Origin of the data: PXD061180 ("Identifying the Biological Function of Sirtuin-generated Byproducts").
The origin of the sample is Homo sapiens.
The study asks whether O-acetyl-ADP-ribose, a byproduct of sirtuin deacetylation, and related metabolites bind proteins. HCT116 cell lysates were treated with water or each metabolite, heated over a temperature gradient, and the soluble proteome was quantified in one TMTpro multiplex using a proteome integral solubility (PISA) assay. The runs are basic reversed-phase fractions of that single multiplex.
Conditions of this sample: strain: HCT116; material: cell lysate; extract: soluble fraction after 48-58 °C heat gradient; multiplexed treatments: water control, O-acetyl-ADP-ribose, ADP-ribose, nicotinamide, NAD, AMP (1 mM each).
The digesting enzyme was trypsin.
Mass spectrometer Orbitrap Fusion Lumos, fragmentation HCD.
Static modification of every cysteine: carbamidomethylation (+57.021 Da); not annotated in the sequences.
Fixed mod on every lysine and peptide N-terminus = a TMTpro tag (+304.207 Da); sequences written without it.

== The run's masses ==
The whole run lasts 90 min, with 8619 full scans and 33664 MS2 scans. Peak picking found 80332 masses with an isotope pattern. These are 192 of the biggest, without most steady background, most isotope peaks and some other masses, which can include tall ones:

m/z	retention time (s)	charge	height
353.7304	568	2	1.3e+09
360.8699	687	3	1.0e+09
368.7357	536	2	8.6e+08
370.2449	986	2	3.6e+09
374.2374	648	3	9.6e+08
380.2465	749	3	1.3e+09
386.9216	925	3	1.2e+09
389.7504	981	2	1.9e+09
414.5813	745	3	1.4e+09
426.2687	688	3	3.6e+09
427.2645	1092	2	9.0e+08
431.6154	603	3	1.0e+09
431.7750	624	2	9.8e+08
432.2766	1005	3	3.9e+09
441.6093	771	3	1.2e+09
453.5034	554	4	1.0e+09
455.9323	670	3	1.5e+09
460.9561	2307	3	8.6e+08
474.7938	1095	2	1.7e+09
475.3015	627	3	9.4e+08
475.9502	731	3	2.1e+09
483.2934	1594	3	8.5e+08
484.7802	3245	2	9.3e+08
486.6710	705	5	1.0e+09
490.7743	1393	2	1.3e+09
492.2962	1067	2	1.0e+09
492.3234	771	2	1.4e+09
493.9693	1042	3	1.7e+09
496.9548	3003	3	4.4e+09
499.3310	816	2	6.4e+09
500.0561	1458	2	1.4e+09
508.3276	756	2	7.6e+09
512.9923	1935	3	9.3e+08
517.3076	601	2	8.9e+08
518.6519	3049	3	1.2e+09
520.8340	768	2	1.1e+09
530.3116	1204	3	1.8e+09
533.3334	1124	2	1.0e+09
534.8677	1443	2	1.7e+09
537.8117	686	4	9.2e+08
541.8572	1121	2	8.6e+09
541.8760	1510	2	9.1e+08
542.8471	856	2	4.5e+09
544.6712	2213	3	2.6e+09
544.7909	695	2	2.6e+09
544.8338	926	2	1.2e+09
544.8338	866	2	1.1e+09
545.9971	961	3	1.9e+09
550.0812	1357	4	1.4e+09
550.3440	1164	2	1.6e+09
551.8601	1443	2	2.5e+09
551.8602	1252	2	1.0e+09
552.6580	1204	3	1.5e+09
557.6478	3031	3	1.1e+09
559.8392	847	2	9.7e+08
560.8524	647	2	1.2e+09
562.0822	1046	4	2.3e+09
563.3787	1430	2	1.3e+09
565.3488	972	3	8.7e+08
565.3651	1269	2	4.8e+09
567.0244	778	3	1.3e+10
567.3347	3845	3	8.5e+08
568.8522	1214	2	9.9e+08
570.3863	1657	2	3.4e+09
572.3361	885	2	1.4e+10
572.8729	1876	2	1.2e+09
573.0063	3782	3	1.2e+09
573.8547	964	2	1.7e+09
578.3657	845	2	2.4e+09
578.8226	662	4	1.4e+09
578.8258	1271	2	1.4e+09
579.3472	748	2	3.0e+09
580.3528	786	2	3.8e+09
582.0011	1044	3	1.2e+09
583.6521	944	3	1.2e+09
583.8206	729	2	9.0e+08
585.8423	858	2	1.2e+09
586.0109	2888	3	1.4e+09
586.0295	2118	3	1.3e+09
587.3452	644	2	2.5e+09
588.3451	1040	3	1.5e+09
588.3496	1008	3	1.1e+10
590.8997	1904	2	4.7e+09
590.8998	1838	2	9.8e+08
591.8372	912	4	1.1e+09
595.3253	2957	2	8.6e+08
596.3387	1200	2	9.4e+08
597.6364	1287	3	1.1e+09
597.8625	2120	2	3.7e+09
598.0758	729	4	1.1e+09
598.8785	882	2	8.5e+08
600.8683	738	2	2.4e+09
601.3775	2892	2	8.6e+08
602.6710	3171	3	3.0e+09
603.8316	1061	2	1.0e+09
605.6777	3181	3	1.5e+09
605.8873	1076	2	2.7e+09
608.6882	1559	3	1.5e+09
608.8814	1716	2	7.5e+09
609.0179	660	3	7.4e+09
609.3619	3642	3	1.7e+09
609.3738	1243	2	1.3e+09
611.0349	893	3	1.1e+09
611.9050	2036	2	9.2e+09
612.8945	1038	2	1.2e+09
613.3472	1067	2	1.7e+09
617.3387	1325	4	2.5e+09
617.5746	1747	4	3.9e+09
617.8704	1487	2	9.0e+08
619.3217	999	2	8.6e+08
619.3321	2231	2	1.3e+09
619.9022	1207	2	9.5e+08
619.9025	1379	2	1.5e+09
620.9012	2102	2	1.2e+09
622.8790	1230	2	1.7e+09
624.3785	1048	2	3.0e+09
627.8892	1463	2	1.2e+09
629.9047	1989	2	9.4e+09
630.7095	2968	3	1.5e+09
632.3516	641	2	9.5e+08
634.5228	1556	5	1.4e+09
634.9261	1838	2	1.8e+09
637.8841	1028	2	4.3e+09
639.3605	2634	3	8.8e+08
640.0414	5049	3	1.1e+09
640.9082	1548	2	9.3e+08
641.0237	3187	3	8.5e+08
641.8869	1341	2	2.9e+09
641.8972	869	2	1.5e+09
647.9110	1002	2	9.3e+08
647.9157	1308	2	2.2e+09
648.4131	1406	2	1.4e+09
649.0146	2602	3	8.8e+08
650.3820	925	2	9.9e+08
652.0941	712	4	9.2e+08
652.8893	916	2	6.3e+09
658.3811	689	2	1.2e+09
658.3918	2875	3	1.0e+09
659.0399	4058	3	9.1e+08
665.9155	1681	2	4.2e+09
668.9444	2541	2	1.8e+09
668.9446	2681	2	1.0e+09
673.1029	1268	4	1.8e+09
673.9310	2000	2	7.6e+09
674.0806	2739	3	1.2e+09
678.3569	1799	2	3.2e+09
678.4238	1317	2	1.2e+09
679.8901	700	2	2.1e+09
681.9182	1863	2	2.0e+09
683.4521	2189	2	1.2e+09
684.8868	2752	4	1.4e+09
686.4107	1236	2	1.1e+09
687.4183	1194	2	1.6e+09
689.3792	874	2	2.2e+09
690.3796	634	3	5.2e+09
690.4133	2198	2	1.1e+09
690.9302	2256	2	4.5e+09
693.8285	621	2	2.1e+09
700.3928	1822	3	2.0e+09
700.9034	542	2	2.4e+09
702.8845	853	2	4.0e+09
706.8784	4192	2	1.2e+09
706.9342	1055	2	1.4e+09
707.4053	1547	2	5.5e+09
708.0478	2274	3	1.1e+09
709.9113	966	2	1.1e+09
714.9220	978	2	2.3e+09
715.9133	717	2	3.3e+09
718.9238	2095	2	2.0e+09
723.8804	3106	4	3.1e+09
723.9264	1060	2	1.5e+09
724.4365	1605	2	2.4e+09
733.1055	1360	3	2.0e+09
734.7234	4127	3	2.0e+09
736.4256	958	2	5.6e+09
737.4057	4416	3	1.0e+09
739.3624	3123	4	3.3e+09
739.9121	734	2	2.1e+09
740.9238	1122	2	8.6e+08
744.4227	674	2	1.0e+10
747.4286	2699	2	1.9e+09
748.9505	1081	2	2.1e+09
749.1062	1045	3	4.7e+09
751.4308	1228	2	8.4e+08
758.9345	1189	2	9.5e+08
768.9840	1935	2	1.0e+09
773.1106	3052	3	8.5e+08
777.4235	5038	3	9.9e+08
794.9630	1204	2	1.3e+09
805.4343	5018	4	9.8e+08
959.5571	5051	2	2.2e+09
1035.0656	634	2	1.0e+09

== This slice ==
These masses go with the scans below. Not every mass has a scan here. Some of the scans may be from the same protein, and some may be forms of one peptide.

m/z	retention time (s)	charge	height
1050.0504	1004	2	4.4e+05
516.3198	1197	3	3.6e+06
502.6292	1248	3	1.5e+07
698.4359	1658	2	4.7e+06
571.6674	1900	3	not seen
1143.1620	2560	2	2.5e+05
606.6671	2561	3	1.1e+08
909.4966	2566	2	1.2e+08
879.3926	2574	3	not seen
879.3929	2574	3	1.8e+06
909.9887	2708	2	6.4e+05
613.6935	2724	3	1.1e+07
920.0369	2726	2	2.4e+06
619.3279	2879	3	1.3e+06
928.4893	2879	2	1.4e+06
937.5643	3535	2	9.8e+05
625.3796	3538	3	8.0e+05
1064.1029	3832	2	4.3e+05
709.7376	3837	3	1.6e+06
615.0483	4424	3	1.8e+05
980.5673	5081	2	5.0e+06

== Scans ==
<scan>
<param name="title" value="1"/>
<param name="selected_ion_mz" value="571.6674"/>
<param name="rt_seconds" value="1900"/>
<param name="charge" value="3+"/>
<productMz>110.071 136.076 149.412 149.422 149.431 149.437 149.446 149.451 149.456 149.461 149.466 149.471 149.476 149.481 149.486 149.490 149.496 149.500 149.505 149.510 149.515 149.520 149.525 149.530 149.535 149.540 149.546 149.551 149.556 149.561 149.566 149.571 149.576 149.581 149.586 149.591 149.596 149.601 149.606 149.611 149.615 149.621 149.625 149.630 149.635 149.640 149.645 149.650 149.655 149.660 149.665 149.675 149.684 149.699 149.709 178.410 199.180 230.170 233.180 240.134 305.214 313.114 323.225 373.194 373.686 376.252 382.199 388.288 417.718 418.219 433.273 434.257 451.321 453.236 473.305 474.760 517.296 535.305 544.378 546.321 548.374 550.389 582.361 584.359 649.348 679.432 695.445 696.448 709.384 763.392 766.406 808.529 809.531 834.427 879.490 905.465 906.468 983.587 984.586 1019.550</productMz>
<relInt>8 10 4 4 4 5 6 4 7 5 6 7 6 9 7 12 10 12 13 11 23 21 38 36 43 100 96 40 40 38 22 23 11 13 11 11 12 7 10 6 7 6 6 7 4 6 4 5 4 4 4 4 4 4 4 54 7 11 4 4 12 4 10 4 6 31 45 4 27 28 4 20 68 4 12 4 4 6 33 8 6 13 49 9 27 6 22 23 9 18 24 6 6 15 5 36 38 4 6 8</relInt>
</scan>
Fragment annotation:
cleaved tag	305.214
b1	434.257
y1	451.321
b2-18	517.296
b2	535.305
y2	582.361
b3	649.348
y3	695.445
b4	763.392
y4	808.529
y4 M+1	809.531
b5	834.427
b6	905.465
b6 M+1	906.468
First choice: ETNNAAIIMK, confident

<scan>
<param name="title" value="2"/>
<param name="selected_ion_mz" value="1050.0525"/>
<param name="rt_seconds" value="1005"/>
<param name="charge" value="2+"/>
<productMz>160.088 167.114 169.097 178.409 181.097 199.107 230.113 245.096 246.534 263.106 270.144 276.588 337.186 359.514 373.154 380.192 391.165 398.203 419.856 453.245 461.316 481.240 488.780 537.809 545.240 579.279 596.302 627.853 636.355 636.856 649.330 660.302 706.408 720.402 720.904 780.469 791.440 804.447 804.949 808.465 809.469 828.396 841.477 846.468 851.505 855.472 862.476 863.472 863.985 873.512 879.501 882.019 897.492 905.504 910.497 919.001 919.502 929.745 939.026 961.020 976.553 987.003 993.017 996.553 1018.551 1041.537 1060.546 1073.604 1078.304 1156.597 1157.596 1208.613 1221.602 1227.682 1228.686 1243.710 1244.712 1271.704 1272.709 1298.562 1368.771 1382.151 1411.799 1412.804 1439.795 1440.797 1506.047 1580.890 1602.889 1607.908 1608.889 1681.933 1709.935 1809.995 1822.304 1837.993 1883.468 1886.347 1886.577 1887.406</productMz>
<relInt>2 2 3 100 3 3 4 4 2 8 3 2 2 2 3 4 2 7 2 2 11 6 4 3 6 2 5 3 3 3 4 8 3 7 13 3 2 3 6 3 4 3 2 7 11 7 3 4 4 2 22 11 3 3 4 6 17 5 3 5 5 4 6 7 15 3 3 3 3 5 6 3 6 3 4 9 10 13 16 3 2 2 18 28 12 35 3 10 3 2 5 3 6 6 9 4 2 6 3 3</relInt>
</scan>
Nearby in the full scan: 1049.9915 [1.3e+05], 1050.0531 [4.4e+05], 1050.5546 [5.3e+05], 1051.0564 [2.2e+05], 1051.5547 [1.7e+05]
Fragment annotation:
y2-64	199.107
y2-18	245.096
y2	263.106
int TPA	270.144
int PAPA	337.186
y3-18	373.154
y3	391.165
int PATQ	398.203
b1	461.316
y5-18	545.240
y6-64	596.302
b9(2+)	636.355
b9(2+) M+1	636.856
y6	660.302
b11(2+)	720.402
b11(2+) M+1	720.904
a4	780.469
b4-17	791.440
b13(2+)	804.447
b4	808.465
y8	828.396
a5	851.505
b5-17	862.476
b5	879.501
b15(2+)	919.001
b6	976.553
prec-17(2+)	1041.537
b7	1073.604
y12-64	1156.597
y12-64 M+1	1157.596
a9	1243.710
a9 M+1	1244.712
b9	1271.704
b9 M+1	1272.709
b10	1368.771
a11	1411.799
a11 M+1	1412.804
b11	1439.795
First choice: RPSYAPPPTPAPATQM[Oxidation]P, probable

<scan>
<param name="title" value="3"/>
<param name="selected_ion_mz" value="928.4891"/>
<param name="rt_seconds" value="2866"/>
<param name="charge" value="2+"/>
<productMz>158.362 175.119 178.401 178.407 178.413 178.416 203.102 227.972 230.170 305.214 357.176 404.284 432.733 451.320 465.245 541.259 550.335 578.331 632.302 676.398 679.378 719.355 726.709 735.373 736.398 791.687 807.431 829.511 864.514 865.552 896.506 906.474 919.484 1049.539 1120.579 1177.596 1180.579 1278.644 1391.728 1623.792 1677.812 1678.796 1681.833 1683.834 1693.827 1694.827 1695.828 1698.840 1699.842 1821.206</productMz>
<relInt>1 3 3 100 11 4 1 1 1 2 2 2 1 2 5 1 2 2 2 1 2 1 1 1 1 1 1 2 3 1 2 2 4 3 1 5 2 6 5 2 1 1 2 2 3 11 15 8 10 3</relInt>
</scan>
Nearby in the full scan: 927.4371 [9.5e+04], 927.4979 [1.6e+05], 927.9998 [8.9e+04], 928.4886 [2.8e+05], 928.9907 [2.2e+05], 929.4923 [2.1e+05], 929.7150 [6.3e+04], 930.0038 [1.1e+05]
Fragment annotation:
y1	175.119
cleaved tag	305.214
b1	465.245
a2	550.335
b2	578.331
y6	676.398
b3	679.378
b4	736.398
b5	807.431
prec-18(2+)	919.484
y10	1049.539
y11	1120.579
y12	1177.596
b9	1180.579
y13	1278.644
y14	1391.728
First choice: CLTGAGCGVLSSTLR, confident

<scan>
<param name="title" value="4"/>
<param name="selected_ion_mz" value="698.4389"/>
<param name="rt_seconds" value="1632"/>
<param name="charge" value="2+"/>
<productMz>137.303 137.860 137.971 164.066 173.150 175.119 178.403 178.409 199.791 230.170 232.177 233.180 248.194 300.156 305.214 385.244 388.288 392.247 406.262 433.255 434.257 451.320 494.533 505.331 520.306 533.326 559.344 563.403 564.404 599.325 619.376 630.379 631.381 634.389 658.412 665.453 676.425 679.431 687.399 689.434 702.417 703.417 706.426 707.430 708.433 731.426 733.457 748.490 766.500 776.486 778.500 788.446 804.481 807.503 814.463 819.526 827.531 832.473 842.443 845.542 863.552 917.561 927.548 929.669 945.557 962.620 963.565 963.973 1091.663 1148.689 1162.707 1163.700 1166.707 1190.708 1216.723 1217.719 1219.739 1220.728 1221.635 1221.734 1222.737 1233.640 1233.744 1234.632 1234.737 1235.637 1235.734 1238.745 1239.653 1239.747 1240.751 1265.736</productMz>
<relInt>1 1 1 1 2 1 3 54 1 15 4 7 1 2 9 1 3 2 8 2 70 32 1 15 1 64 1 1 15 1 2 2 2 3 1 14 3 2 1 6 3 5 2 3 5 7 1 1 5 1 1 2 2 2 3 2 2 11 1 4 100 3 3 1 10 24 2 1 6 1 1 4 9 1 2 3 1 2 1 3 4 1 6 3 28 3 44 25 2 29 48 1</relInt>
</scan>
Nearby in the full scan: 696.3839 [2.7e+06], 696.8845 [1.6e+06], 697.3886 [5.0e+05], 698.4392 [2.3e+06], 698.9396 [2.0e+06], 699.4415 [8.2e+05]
Fragment annotation:
int PTT	300.156
cleaved tag	305.214
a1	406.262
b1	434.257
y1	451.320
a2	505.331
b2	533.326
y2	564.404
b3	630.379
y3	665.453
prec-18(2+)	689.434
b4	731.426
y4-18	748.490
y4	766.500
a5	804.481
b5-18	814.463
b5	832.473
y5-18	845.542
y5	863.552
a6	917.561
b6-18	927.548
b6	945.557
y6	962.620
First choice: EVPTTLK, confident

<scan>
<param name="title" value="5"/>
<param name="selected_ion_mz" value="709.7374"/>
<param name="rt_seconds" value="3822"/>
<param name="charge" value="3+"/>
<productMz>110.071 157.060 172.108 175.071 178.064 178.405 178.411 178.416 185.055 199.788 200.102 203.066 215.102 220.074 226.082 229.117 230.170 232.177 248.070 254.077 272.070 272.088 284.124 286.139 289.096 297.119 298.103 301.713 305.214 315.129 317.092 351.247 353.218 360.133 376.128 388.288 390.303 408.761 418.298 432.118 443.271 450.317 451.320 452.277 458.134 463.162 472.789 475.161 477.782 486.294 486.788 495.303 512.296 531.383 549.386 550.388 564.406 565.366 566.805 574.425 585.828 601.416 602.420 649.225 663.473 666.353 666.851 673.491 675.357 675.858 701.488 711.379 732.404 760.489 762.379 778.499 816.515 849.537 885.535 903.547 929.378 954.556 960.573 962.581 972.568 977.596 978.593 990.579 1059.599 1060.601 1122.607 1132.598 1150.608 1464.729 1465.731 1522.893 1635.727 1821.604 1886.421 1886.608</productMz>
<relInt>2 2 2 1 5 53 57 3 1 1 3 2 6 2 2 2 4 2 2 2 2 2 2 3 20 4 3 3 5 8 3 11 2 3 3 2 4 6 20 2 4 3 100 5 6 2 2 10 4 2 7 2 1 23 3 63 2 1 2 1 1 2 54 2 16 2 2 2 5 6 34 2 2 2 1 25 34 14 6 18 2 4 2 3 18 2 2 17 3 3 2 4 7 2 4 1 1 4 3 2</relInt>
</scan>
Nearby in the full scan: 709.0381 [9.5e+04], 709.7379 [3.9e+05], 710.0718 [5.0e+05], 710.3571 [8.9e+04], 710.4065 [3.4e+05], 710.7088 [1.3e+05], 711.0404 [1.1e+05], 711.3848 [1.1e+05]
Fragment annotation:
int SS-18	157.060
int QA-28	172.108
int SS	175.071
int DS-18	185.055
int QA	200.102
int DS	203.066
int VD	215.102
int SC-28	220.074
int DL	229.117
int SC	248.070
int AVD	286.139
int CQ	289.096
cleaved tag	305.214
int QAD	315.129
int CQA	360.133
int SCQ	376.128
a1	390.303
b1	418.298
y1	451.320
int SSCQ	463.162
int CQAD	475.161
b2	531.383
y2	550.388
a3	574.425
b3	602.420
y3	663.473
a4	673.491
b4	701.488
y4-18	760.489
y4	778.499
b5	816.515
y5	849.537
b6-18	885.535
b6	903.547
y6-17	960.573
a7	962.581
b7-18	972.568
y6	977.596
y6 M+1	978.593
b7	990.579
a8	1122.607
b8-18	1132.598
b8	1150.608
b11	1464.729
First choice: ILAVDSSCQADLVK, confident

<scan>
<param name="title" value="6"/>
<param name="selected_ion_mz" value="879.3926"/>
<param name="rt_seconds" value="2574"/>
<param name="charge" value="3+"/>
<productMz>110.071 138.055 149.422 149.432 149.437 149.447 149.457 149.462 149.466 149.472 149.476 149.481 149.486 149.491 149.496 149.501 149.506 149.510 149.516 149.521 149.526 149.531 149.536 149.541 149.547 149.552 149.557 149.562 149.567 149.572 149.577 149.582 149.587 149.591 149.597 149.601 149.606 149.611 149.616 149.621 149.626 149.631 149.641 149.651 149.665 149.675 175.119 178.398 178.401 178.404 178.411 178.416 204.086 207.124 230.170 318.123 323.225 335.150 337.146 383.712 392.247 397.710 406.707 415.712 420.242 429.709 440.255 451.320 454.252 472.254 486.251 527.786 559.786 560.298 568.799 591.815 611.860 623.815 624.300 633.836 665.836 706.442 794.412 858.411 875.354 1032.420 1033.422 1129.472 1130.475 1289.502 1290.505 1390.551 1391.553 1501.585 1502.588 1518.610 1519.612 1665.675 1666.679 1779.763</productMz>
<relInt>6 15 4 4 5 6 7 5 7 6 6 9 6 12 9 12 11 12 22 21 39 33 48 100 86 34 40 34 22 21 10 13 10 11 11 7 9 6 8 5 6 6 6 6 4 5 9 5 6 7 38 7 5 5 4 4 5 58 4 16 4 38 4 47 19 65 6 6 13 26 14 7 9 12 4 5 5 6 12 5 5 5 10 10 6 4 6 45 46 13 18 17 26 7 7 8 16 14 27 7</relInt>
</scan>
Fragment annotation:
imm H	110.071
y1	175.119
y2-17	318.123
y2	335.150
a1	392.247
b1	420.242
b5(2+)	429.709
b6(2+)	486.251
b7(2+)	559.786
b3-64	560.298
b8(2+)	623.815
b3	624.300
b5-64	794.412
b5	858.411
y8	1032.420
y8 M+1	1033.422
y9	1129.472
y9 M+1	1130.475
y10	1289.502
y10 M+1	1290.505
y11	1390.551
y11 M+1	1391.553
y12-17	1501.585
y12-17 M+1	1502.588
y12	1518.610
y13	1665.675
y13 M+1	1666.679
First choice: DM[Oxidation]GPHIFQTCPSANYFDCR, confident

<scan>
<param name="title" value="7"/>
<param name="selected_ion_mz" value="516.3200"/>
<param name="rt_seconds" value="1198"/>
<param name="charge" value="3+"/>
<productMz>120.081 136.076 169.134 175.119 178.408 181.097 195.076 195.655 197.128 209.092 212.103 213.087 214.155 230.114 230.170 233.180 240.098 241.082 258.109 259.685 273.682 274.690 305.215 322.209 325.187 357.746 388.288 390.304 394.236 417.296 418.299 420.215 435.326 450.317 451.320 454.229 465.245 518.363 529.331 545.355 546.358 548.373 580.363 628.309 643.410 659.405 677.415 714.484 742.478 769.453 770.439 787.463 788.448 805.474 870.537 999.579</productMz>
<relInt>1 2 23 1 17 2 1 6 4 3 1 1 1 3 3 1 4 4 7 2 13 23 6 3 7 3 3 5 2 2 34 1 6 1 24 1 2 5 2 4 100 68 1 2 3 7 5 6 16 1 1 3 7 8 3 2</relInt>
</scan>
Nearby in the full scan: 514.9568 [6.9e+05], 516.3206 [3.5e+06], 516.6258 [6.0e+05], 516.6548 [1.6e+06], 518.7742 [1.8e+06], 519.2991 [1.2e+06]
Fragment annotation:
int PV-28	169.134
int PV	197.128
int QE-28	230.114
int QE-18	240.098
int QE	258.109
y2(2+)	274.690
cleaved tag	305.215
int QPV	325.187
a1	390.304
y4-18(2+)	394.236
b1	418.299
y1	451.320
int PVQE	454.229
a2	518.363
b2-17	529.331
b2	546.358
y2	548.373
b3	643.410
y3-18	659.405
y3	677.415
a4	714.484
b4	742.478
y4-18	787.463
y4-17	788.448
y4	805.474
b5	870.537
b6	999.579
First choice: IQPVQEPK, confident

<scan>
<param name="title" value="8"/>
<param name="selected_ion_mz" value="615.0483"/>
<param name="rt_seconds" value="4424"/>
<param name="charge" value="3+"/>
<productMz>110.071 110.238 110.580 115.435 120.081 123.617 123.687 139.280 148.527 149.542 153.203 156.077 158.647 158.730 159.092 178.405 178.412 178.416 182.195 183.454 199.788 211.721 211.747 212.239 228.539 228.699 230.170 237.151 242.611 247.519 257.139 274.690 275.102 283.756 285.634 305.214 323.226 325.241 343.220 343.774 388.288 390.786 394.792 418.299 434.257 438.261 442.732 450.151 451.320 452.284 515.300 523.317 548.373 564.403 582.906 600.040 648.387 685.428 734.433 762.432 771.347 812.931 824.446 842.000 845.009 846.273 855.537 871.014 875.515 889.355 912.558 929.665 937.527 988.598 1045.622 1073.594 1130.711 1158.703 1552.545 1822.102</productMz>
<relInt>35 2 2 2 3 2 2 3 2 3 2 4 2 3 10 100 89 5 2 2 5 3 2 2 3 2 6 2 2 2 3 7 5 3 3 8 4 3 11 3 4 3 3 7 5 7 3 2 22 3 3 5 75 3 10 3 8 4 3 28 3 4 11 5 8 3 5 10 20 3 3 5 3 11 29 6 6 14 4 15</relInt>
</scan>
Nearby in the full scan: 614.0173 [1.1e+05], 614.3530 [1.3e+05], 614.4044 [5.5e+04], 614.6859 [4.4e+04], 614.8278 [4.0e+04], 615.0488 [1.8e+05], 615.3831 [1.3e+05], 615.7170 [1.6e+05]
Fragment annotation:
imm H	110.071
y2(2+)	274.690
cleaved tag	305.214
y3(2+)	343.220
b1	434.257
y1	451.320
y2	548.373
b3	648.387
y3	685.428
a4	734.433
b4	762.432
y5	855.537
b5	875.515
b6	988.598
b7	1045.622
a8	1130.711
b8	1158.703
First choice: ELTNLLGLHPK, confident

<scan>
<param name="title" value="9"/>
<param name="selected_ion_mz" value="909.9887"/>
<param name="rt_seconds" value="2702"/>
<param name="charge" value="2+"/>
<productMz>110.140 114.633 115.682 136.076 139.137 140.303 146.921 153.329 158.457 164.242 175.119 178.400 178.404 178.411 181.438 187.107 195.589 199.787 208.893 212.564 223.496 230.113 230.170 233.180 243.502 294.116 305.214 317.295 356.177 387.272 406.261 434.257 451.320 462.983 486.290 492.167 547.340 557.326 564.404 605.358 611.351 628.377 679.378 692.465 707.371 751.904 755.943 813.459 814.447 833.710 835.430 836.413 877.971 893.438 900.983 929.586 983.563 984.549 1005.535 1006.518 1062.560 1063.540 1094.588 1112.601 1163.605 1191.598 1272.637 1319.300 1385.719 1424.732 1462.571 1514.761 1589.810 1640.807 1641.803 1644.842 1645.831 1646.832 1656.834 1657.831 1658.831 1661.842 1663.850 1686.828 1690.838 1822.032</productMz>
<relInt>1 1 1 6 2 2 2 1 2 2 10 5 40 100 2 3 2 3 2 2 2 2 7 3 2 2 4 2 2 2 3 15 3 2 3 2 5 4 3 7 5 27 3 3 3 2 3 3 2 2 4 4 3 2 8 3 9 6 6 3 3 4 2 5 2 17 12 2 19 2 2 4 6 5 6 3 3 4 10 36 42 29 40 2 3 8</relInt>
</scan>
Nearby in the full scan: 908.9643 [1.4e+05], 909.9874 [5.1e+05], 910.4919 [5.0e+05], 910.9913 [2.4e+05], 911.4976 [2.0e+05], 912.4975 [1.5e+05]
Fragment annotation:
y1	175.119
cleaved tag	305.214
y3	387.272
a1	406.261
b1	434.257
b2	547.340
y6-17	611.351
y6	628.377
a3	679.378
b3	707.371
y8	813.459
b4	836.413
b5	893.438
prec-18(2+)	900.983
y10	983.563
b6	1006.518
b7	1063.540
y11-18	1094.588
y11	1112.601
a8	1163.605
b8	1191.598
y12	1272.637
y13	1385.719
First choice: ELCQ[Deamidated]GLGQPGSVLR, confident

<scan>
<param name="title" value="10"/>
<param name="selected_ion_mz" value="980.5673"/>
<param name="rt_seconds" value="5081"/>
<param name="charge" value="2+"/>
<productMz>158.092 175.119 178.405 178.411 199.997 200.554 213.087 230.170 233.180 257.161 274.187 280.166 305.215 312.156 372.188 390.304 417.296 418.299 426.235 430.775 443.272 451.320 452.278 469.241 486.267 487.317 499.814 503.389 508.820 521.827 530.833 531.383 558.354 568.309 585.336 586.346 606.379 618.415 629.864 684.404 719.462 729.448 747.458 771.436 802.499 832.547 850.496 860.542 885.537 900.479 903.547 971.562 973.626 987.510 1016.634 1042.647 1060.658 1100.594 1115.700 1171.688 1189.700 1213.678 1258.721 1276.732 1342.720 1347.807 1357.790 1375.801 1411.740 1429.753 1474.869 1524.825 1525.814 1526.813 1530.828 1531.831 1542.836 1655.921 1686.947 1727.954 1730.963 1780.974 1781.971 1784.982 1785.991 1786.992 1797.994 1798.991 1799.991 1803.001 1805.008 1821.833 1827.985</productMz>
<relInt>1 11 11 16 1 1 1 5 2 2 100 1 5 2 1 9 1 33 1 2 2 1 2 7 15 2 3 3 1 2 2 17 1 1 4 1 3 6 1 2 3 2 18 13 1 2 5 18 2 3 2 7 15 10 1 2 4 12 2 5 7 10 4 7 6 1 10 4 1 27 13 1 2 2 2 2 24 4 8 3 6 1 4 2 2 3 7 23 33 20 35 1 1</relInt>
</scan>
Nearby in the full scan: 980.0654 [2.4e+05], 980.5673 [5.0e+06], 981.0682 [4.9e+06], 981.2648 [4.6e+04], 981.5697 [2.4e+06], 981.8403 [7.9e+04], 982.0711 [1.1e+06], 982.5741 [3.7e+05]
Fragment annotation:
y1-17	158.092
y1	175.119
int PD	213.087
y2-17	257.161
y2	274.187
cleaved tag	305.215
int VPD	312.156
y3-17	372.188
a1	390.304
b1	418.299
y4-17	469.241
y4	486.267
a2	503.389
b2	531.383
y5-17	568.309
y5	585.336
b3	618.415
y6	684.404
a4	719.462
b4-18	729.448
b4	747.458
y7	771.436
a5	832.547
b5	860.542
y8	900.479
prec-18(2+)	971.562
b6	973.626
y9	987.510
b7-18	1042.647
b7	1060.658
y10	1100.594
b8-18	1171.688
b8	1189.700
y11	1213.678
b9-18	1258.721
b9	1276.732
y12	1342.720
a10	1347.807
b10-18	1357.790
b10	1375.801
y13-18	1411.740
y13	1429.753
b11	1474.869
y14-18	1524.825
y14-17	1525.814
y14-17 M+1	1526.813
y14	1542.836
b13	1686.947
First choice: LISEILSESVVPDVR, confident

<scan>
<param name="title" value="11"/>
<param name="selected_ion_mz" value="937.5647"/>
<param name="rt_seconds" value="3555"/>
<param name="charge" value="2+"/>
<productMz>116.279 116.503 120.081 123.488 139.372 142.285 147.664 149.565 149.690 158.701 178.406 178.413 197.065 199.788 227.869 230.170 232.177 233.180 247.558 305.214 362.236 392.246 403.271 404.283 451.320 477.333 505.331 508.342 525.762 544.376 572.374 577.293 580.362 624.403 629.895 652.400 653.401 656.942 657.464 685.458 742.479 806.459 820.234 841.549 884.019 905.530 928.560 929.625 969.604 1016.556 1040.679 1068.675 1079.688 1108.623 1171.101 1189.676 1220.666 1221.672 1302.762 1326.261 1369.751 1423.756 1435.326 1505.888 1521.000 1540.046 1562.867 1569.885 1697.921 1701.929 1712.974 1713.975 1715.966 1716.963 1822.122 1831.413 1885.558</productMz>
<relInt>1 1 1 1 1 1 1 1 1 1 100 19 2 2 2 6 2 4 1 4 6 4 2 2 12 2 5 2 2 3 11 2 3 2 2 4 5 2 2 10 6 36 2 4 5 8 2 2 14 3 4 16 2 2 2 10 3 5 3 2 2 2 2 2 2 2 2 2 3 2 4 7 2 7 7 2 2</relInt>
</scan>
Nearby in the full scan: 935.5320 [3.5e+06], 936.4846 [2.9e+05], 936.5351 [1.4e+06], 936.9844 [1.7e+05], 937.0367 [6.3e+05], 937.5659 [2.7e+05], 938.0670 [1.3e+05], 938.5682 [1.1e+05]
Fragment annotation:
cleaved tag	305.214
b1	362.236
y1	451.320
a3	544.376
b3	572.374
y2	580.362
a4	657.464
b4	685.458
b5	742.479
y4	806.459
b6	841.549
y5	905.530
prec-18(2+)	928.560
b7	969.604
y6-17	1016.556
a8	1040.679
b8	1068.675
y8	1189.676
y9	1302.762
First choice: GPLIGVQVPEEK, confident

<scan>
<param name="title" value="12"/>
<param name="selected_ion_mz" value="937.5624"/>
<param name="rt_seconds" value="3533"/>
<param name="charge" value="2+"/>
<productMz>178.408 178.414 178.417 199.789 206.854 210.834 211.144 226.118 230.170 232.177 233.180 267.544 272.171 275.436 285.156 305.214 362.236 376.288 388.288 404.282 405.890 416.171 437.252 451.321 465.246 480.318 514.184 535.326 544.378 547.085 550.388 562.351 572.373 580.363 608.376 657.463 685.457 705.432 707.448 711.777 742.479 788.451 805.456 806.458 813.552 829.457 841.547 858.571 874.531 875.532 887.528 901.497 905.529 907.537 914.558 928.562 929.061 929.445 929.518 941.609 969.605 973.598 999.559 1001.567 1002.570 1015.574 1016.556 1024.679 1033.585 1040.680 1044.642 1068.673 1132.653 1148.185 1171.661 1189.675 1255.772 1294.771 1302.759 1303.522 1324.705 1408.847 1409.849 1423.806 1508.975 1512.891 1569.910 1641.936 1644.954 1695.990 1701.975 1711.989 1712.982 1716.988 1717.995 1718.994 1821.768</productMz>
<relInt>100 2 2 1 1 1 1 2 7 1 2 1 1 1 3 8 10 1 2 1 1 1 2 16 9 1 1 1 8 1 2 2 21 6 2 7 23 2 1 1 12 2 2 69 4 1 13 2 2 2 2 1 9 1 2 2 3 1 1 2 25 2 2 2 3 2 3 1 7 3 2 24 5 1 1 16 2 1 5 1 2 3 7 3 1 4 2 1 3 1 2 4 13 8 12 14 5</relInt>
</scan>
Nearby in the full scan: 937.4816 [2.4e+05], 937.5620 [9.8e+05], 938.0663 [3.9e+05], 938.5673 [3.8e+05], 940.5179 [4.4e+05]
Same precursor as scan 11 and at about the same time. Shared peaks include scan 11's b7, b8, y1, y2, y4, y5, y8 and y9.
Fragment annotation:
int PL	211.144
int GVQ	285.156
cleaved tag	305.214
b1	362.236
y1	451.321
int PLIGV	480.318
a3	544.378
y2-18	562.351
b3	572.373
y2	580.363
int PLIGVQ	608.376
a4	657.463
b4	685.457
b5	742.479
y4-18	788.451
y4	806.458
a6	813.552
b6	841.547
y5	905.529
prec-18(2+)	928.562
prec-17(2+)	929.061
a7	941.609
b7	969.605
y6-18	1015.574
y6-17	1016.556
y6	1033.585
a8	1040.680
b8	1068.673
y7	1132.653
y8-18	1171.661
y8	1189.675
b10	1294.771
y9	1302.759
b11	1423.806
y11	1512.891
First choice: GPLIGVQVPEEK, confident

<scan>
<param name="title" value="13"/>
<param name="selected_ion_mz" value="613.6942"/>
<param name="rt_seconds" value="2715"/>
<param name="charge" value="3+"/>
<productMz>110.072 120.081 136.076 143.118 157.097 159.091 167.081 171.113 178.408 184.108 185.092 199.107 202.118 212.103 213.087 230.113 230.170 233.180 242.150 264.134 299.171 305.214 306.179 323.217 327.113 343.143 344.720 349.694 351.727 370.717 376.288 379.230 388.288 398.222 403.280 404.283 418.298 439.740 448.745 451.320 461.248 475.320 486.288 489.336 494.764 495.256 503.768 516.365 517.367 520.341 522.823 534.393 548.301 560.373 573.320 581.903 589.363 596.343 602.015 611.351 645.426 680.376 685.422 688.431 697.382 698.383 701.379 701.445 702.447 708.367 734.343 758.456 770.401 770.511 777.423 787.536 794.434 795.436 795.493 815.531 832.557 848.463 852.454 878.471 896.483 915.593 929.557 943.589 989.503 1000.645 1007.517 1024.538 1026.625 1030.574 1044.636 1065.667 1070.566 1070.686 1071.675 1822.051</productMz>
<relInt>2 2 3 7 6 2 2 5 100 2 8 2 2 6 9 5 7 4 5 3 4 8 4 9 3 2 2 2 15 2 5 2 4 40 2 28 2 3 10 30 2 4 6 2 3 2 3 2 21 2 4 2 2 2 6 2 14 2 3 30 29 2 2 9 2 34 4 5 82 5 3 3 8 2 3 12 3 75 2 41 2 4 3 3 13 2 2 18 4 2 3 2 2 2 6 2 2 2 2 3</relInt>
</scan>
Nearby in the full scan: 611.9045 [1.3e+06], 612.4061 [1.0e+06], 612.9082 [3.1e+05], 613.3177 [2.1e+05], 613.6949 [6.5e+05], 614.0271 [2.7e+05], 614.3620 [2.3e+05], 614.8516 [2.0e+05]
Fragment annotation:
int GL-28	143.118
int PS-28	157.097
int PS-18	167.081
int GL	171.113
int PS	185.092
int TP	199.107
int QT-28	202.118
int QT-18	212.103
int QT	230.113
int LQ	242.150
int LQG	299.171
cleaved tag	305.214
y2(2+)	306.179
y3(2+)	349.694
a1	376.288
y4(2+)	398.222
b1	404.283
y5-18(2+)	439.740
y5(2+)	448.745
y1	451.320
y6-18(2+)	503.768
b2	517.367
y2	611.351
b3	645.426
y3-18	680.376
b4-17	685.422
y3	698.383
b4	702.447
y4-18	777.423
a5	787.536
y4	795.436
b5	815.531
y5-18	878.471
y5	896.483
a6	915.593
b6	943.589
y6-17	1007.517
y6	1024.538
b7-18	1026.625
b7	1044.636
First choice: VLQGLQTPSCK, confident

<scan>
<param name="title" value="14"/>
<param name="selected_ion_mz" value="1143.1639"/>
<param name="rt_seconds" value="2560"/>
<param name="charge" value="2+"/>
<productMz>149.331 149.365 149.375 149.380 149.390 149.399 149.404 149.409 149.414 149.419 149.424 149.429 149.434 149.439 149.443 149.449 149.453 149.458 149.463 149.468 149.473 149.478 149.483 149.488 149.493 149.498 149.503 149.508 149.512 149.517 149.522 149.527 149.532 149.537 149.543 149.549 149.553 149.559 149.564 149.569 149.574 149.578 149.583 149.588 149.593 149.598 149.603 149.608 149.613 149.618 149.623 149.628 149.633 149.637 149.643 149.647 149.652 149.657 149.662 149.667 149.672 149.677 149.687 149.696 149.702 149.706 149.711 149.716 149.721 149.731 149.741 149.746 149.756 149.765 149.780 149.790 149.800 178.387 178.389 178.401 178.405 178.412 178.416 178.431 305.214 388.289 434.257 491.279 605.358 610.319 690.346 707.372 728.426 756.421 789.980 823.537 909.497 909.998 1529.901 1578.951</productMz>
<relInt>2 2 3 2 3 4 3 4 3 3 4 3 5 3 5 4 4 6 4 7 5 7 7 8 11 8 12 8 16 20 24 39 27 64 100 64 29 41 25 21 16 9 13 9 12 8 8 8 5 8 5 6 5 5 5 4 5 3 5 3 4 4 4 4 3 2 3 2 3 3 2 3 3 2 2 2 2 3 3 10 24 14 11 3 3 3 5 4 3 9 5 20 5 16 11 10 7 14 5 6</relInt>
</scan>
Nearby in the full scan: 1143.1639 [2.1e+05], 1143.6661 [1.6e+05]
Fragment annotation:
cleaved tag	305.214
b1	434.257
b2	491.279
y6	610.319
y7-17	690.346
y7	707.372
a5	728.426
b5	756.421
b10(2+)	789.980
y12	1529.901
b10	1578.951
First choice: EGPPAPPPVKPPPSPVN, unlikely

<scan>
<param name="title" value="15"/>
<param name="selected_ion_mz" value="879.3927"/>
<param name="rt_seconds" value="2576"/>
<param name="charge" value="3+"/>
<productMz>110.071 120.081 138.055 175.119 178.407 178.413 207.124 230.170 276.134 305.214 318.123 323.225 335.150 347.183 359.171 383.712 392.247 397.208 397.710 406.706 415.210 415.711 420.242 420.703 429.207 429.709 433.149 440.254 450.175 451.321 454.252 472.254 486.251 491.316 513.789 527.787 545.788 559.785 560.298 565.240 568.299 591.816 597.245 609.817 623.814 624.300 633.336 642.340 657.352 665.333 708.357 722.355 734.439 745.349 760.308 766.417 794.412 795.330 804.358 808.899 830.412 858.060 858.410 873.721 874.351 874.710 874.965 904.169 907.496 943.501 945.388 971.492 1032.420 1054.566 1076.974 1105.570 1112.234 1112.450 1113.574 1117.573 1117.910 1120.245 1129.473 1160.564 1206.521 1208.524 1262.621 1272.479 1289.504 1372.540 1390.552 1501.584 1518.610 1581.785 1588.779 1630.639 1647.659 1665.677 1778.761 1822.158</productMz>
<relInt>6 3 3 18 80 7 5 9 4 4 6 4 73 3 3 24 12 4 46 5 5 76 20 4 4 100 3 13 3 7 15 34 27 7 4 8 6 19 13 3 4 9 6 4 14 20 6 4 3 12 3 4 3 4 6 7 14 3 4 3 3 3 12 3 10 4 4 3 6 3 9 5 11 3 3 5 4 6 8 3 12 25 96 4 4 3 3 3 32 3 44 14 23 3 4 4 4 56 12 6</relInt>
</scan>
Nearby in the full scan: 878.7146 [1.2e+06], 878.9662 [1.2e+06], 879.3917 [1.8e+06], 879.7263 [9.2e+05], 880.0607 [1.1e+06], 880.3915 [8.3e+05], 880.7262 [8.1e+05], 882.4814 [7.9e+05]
The same precursor as scan 6 and at about the same time. Shared peaks include that scan's y1, y2, y8, y9, y10, y11, y12 and y13.
Fragment annotation:
imm H	110.071
imm F	120.081
y1	175.119
int FQ	276.134
cleaved tag	305.214
y2-17	318.123
y2	335.150
a1	392.247
b1	420.242
b5-18(2+)	420.703
b5(2+)	429.709
y3-17	433.149
y3	450.175
b6(2+)	486.251
b7(2+)	559.785
b3-64	560.298
y9(2+)	565.240
y4	597.245
b8(2+)	623.814
b3	624.300
b4-64	657.352
b9-18(2+)	665.333
b10-18(2+)	745.349
y5	760.308
b5-64	794.412
a5	830.412
prec-64(3+)	858.060
b5	858.410
prec-17(3+)	873.721
y6	874.351
b6-64	907.496
a6	943.501
y7	945.388
b6	971.492
y8	1032.420
b7-64	1054.566
y9-17	1112.450
y9	1129.473
y10-17	1272.479
y10	1289.504
y11-18	1372.540
y11	1390.552
y12-17	1501.584
y12	1518.610
y13-18	1647.659
y13	1665.677
y14	1778.761
First choice: DM[Oxidation]GPHIFQTCPSANYFDCR, confident

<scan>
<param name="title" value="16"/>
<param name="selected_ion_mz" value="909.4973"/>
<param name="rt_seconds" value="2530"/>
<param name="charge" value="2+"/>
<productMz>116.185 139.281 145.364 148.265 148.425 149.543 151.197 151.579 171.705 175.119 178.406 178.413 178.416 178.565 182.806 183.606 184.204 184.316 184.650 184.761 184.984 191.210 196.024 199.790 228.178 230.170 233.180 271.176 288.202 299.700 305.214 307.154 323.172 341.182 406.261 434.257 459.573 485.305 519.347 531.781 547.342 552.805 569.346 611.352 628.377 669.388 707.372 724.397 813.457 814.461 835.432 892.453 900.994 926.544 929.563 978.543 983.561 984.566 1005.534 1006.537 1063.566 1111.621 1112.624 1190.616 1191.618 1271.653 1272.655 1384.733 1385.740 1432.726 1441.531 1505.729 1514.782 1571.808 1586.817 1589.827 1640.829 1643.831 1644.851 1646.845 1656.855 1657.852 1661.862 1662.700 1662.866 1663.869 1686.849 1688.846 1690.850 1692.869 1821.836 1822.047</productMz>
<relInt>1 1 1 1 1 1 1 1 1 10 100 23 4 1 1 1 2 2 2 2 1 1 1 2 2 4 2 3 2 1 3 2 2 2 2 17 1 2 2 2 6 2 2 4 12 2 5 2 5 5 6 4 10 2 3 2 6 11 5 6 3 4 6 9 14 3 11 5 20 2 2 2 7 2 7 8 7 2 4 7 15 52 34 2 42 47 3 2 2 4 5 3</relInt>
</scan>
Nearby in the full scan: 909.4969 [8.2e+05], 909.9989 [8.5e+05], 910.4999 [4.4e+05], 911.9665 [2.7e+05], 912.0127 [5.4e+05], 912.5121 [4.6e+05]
Against scan 9, the neutral mass is about 0.98 Da lighter. The peaks in common include scan 9's b1, b2, b3, y1, y6, y8 and y10. Shifted by that mass: scan 9's b4 to 835.432, b5 to 892.453, b6 to 1005.534, b8 to 1190.616, y11 to 1111.621.
Fragment annotation:
y1	175.119
y2-17	271.176
y2	288.202
cleaved tag	305.214
a1	406.261
b1	434.257
a2	519.347
b2	547.342
y6-17	611.352
y6	628.377
b3	707.372
y8	813.457
b4	835.432
b5	892.453
y9	926.544
y10	983.561
b6	1005.534
b6 M+1	1006.537
y11	1111.621
b8	1190.616
y12	1271.653
y13	1384.733
First choice: ELCQGLGQPGSVLR, confident

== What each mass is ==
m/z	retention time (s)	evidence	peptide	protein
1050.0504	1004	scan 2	RPSYAPPPTPAPATQM[Oxidation]P	SMARCE1
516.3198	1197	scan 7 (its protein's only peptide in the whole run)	IQPVQEPK	RTCA (rests on one peptide)
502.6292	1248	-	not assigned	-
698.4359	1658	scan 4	EVPTTLK	UTRN
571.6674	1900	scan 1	ETNNAAIIMK	GMFB
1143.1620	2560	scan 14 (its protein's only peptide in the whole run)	EGPPAPPPVKPPPSPVN (only a guess)	WIPF2, if the peptide is right (rests on one peptide)
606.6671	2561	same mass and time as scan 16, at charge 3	ELCQGLGQPGSVLR	RNH1
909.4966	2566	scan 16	ELCQGLGQPGSVLR	RNH1
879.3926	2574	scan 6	DM[Oxidation]GPHIFQTCPSANYFDCR	PSMA1
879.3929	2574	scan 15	DM[Oxidation]GPHIFQTCPSANYFDCR	PSMA1
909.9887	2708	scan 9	ELCQ[Deamidated]GLGQPGSVLR	RNH1
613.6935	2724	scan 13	VLQGLQTPSCK	RNH1
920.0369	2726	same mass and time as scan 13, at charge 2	VLQGLQTPSCK	RNH1
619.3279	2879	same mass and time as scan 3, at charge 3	CLTGAGCGVLSSTLR	RNH1
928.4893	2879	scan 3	CLTGAGCGVLSSTLR	RNH1
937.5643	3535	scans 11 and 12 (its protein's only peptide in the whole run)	GPLIGVQVPEEK	GSTT2B (rests on one peptide)
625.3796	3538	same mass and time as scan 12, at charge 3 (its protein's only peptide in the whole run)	GPLIGVQVPEEK	GSTT2B (rests on one peptide)
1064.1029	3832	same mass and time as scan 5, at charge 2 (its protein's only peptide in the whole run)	ILAVDSSCQADLVK	RPTOR (rests on one peptide)
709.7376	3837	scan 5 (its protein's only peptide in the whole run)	ILAVDSSCQADLVK	RPTOR (rests on one peptide)
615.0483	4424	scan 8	ELTNLLGLHPK	UTRN
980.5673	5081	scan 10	LISEILSESVVPDVR	SMARCE1

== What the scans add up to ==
- Scans 2 and 10: 2 peptides of SWI/SNF-related matrix-associated actin-dependent regulator of chromatin subfamily E member 1 (SMARCE1, Q969G3). These scans cover residues 4-20 and 202-216 of its 411 residues.
- Scans 3, 9, 13 and 16: 3 peptides of Ribonuclease inhibitor (RNH1, P13489). These scans cover residues 76-86, 96-110 and 360-373 of its 461 residues.
- Scans 4 and 8: 2 peptides of Utrophin (UTRN, P46939). These scans cover residues 844-854 and 2177-2183 of its 3433 residues.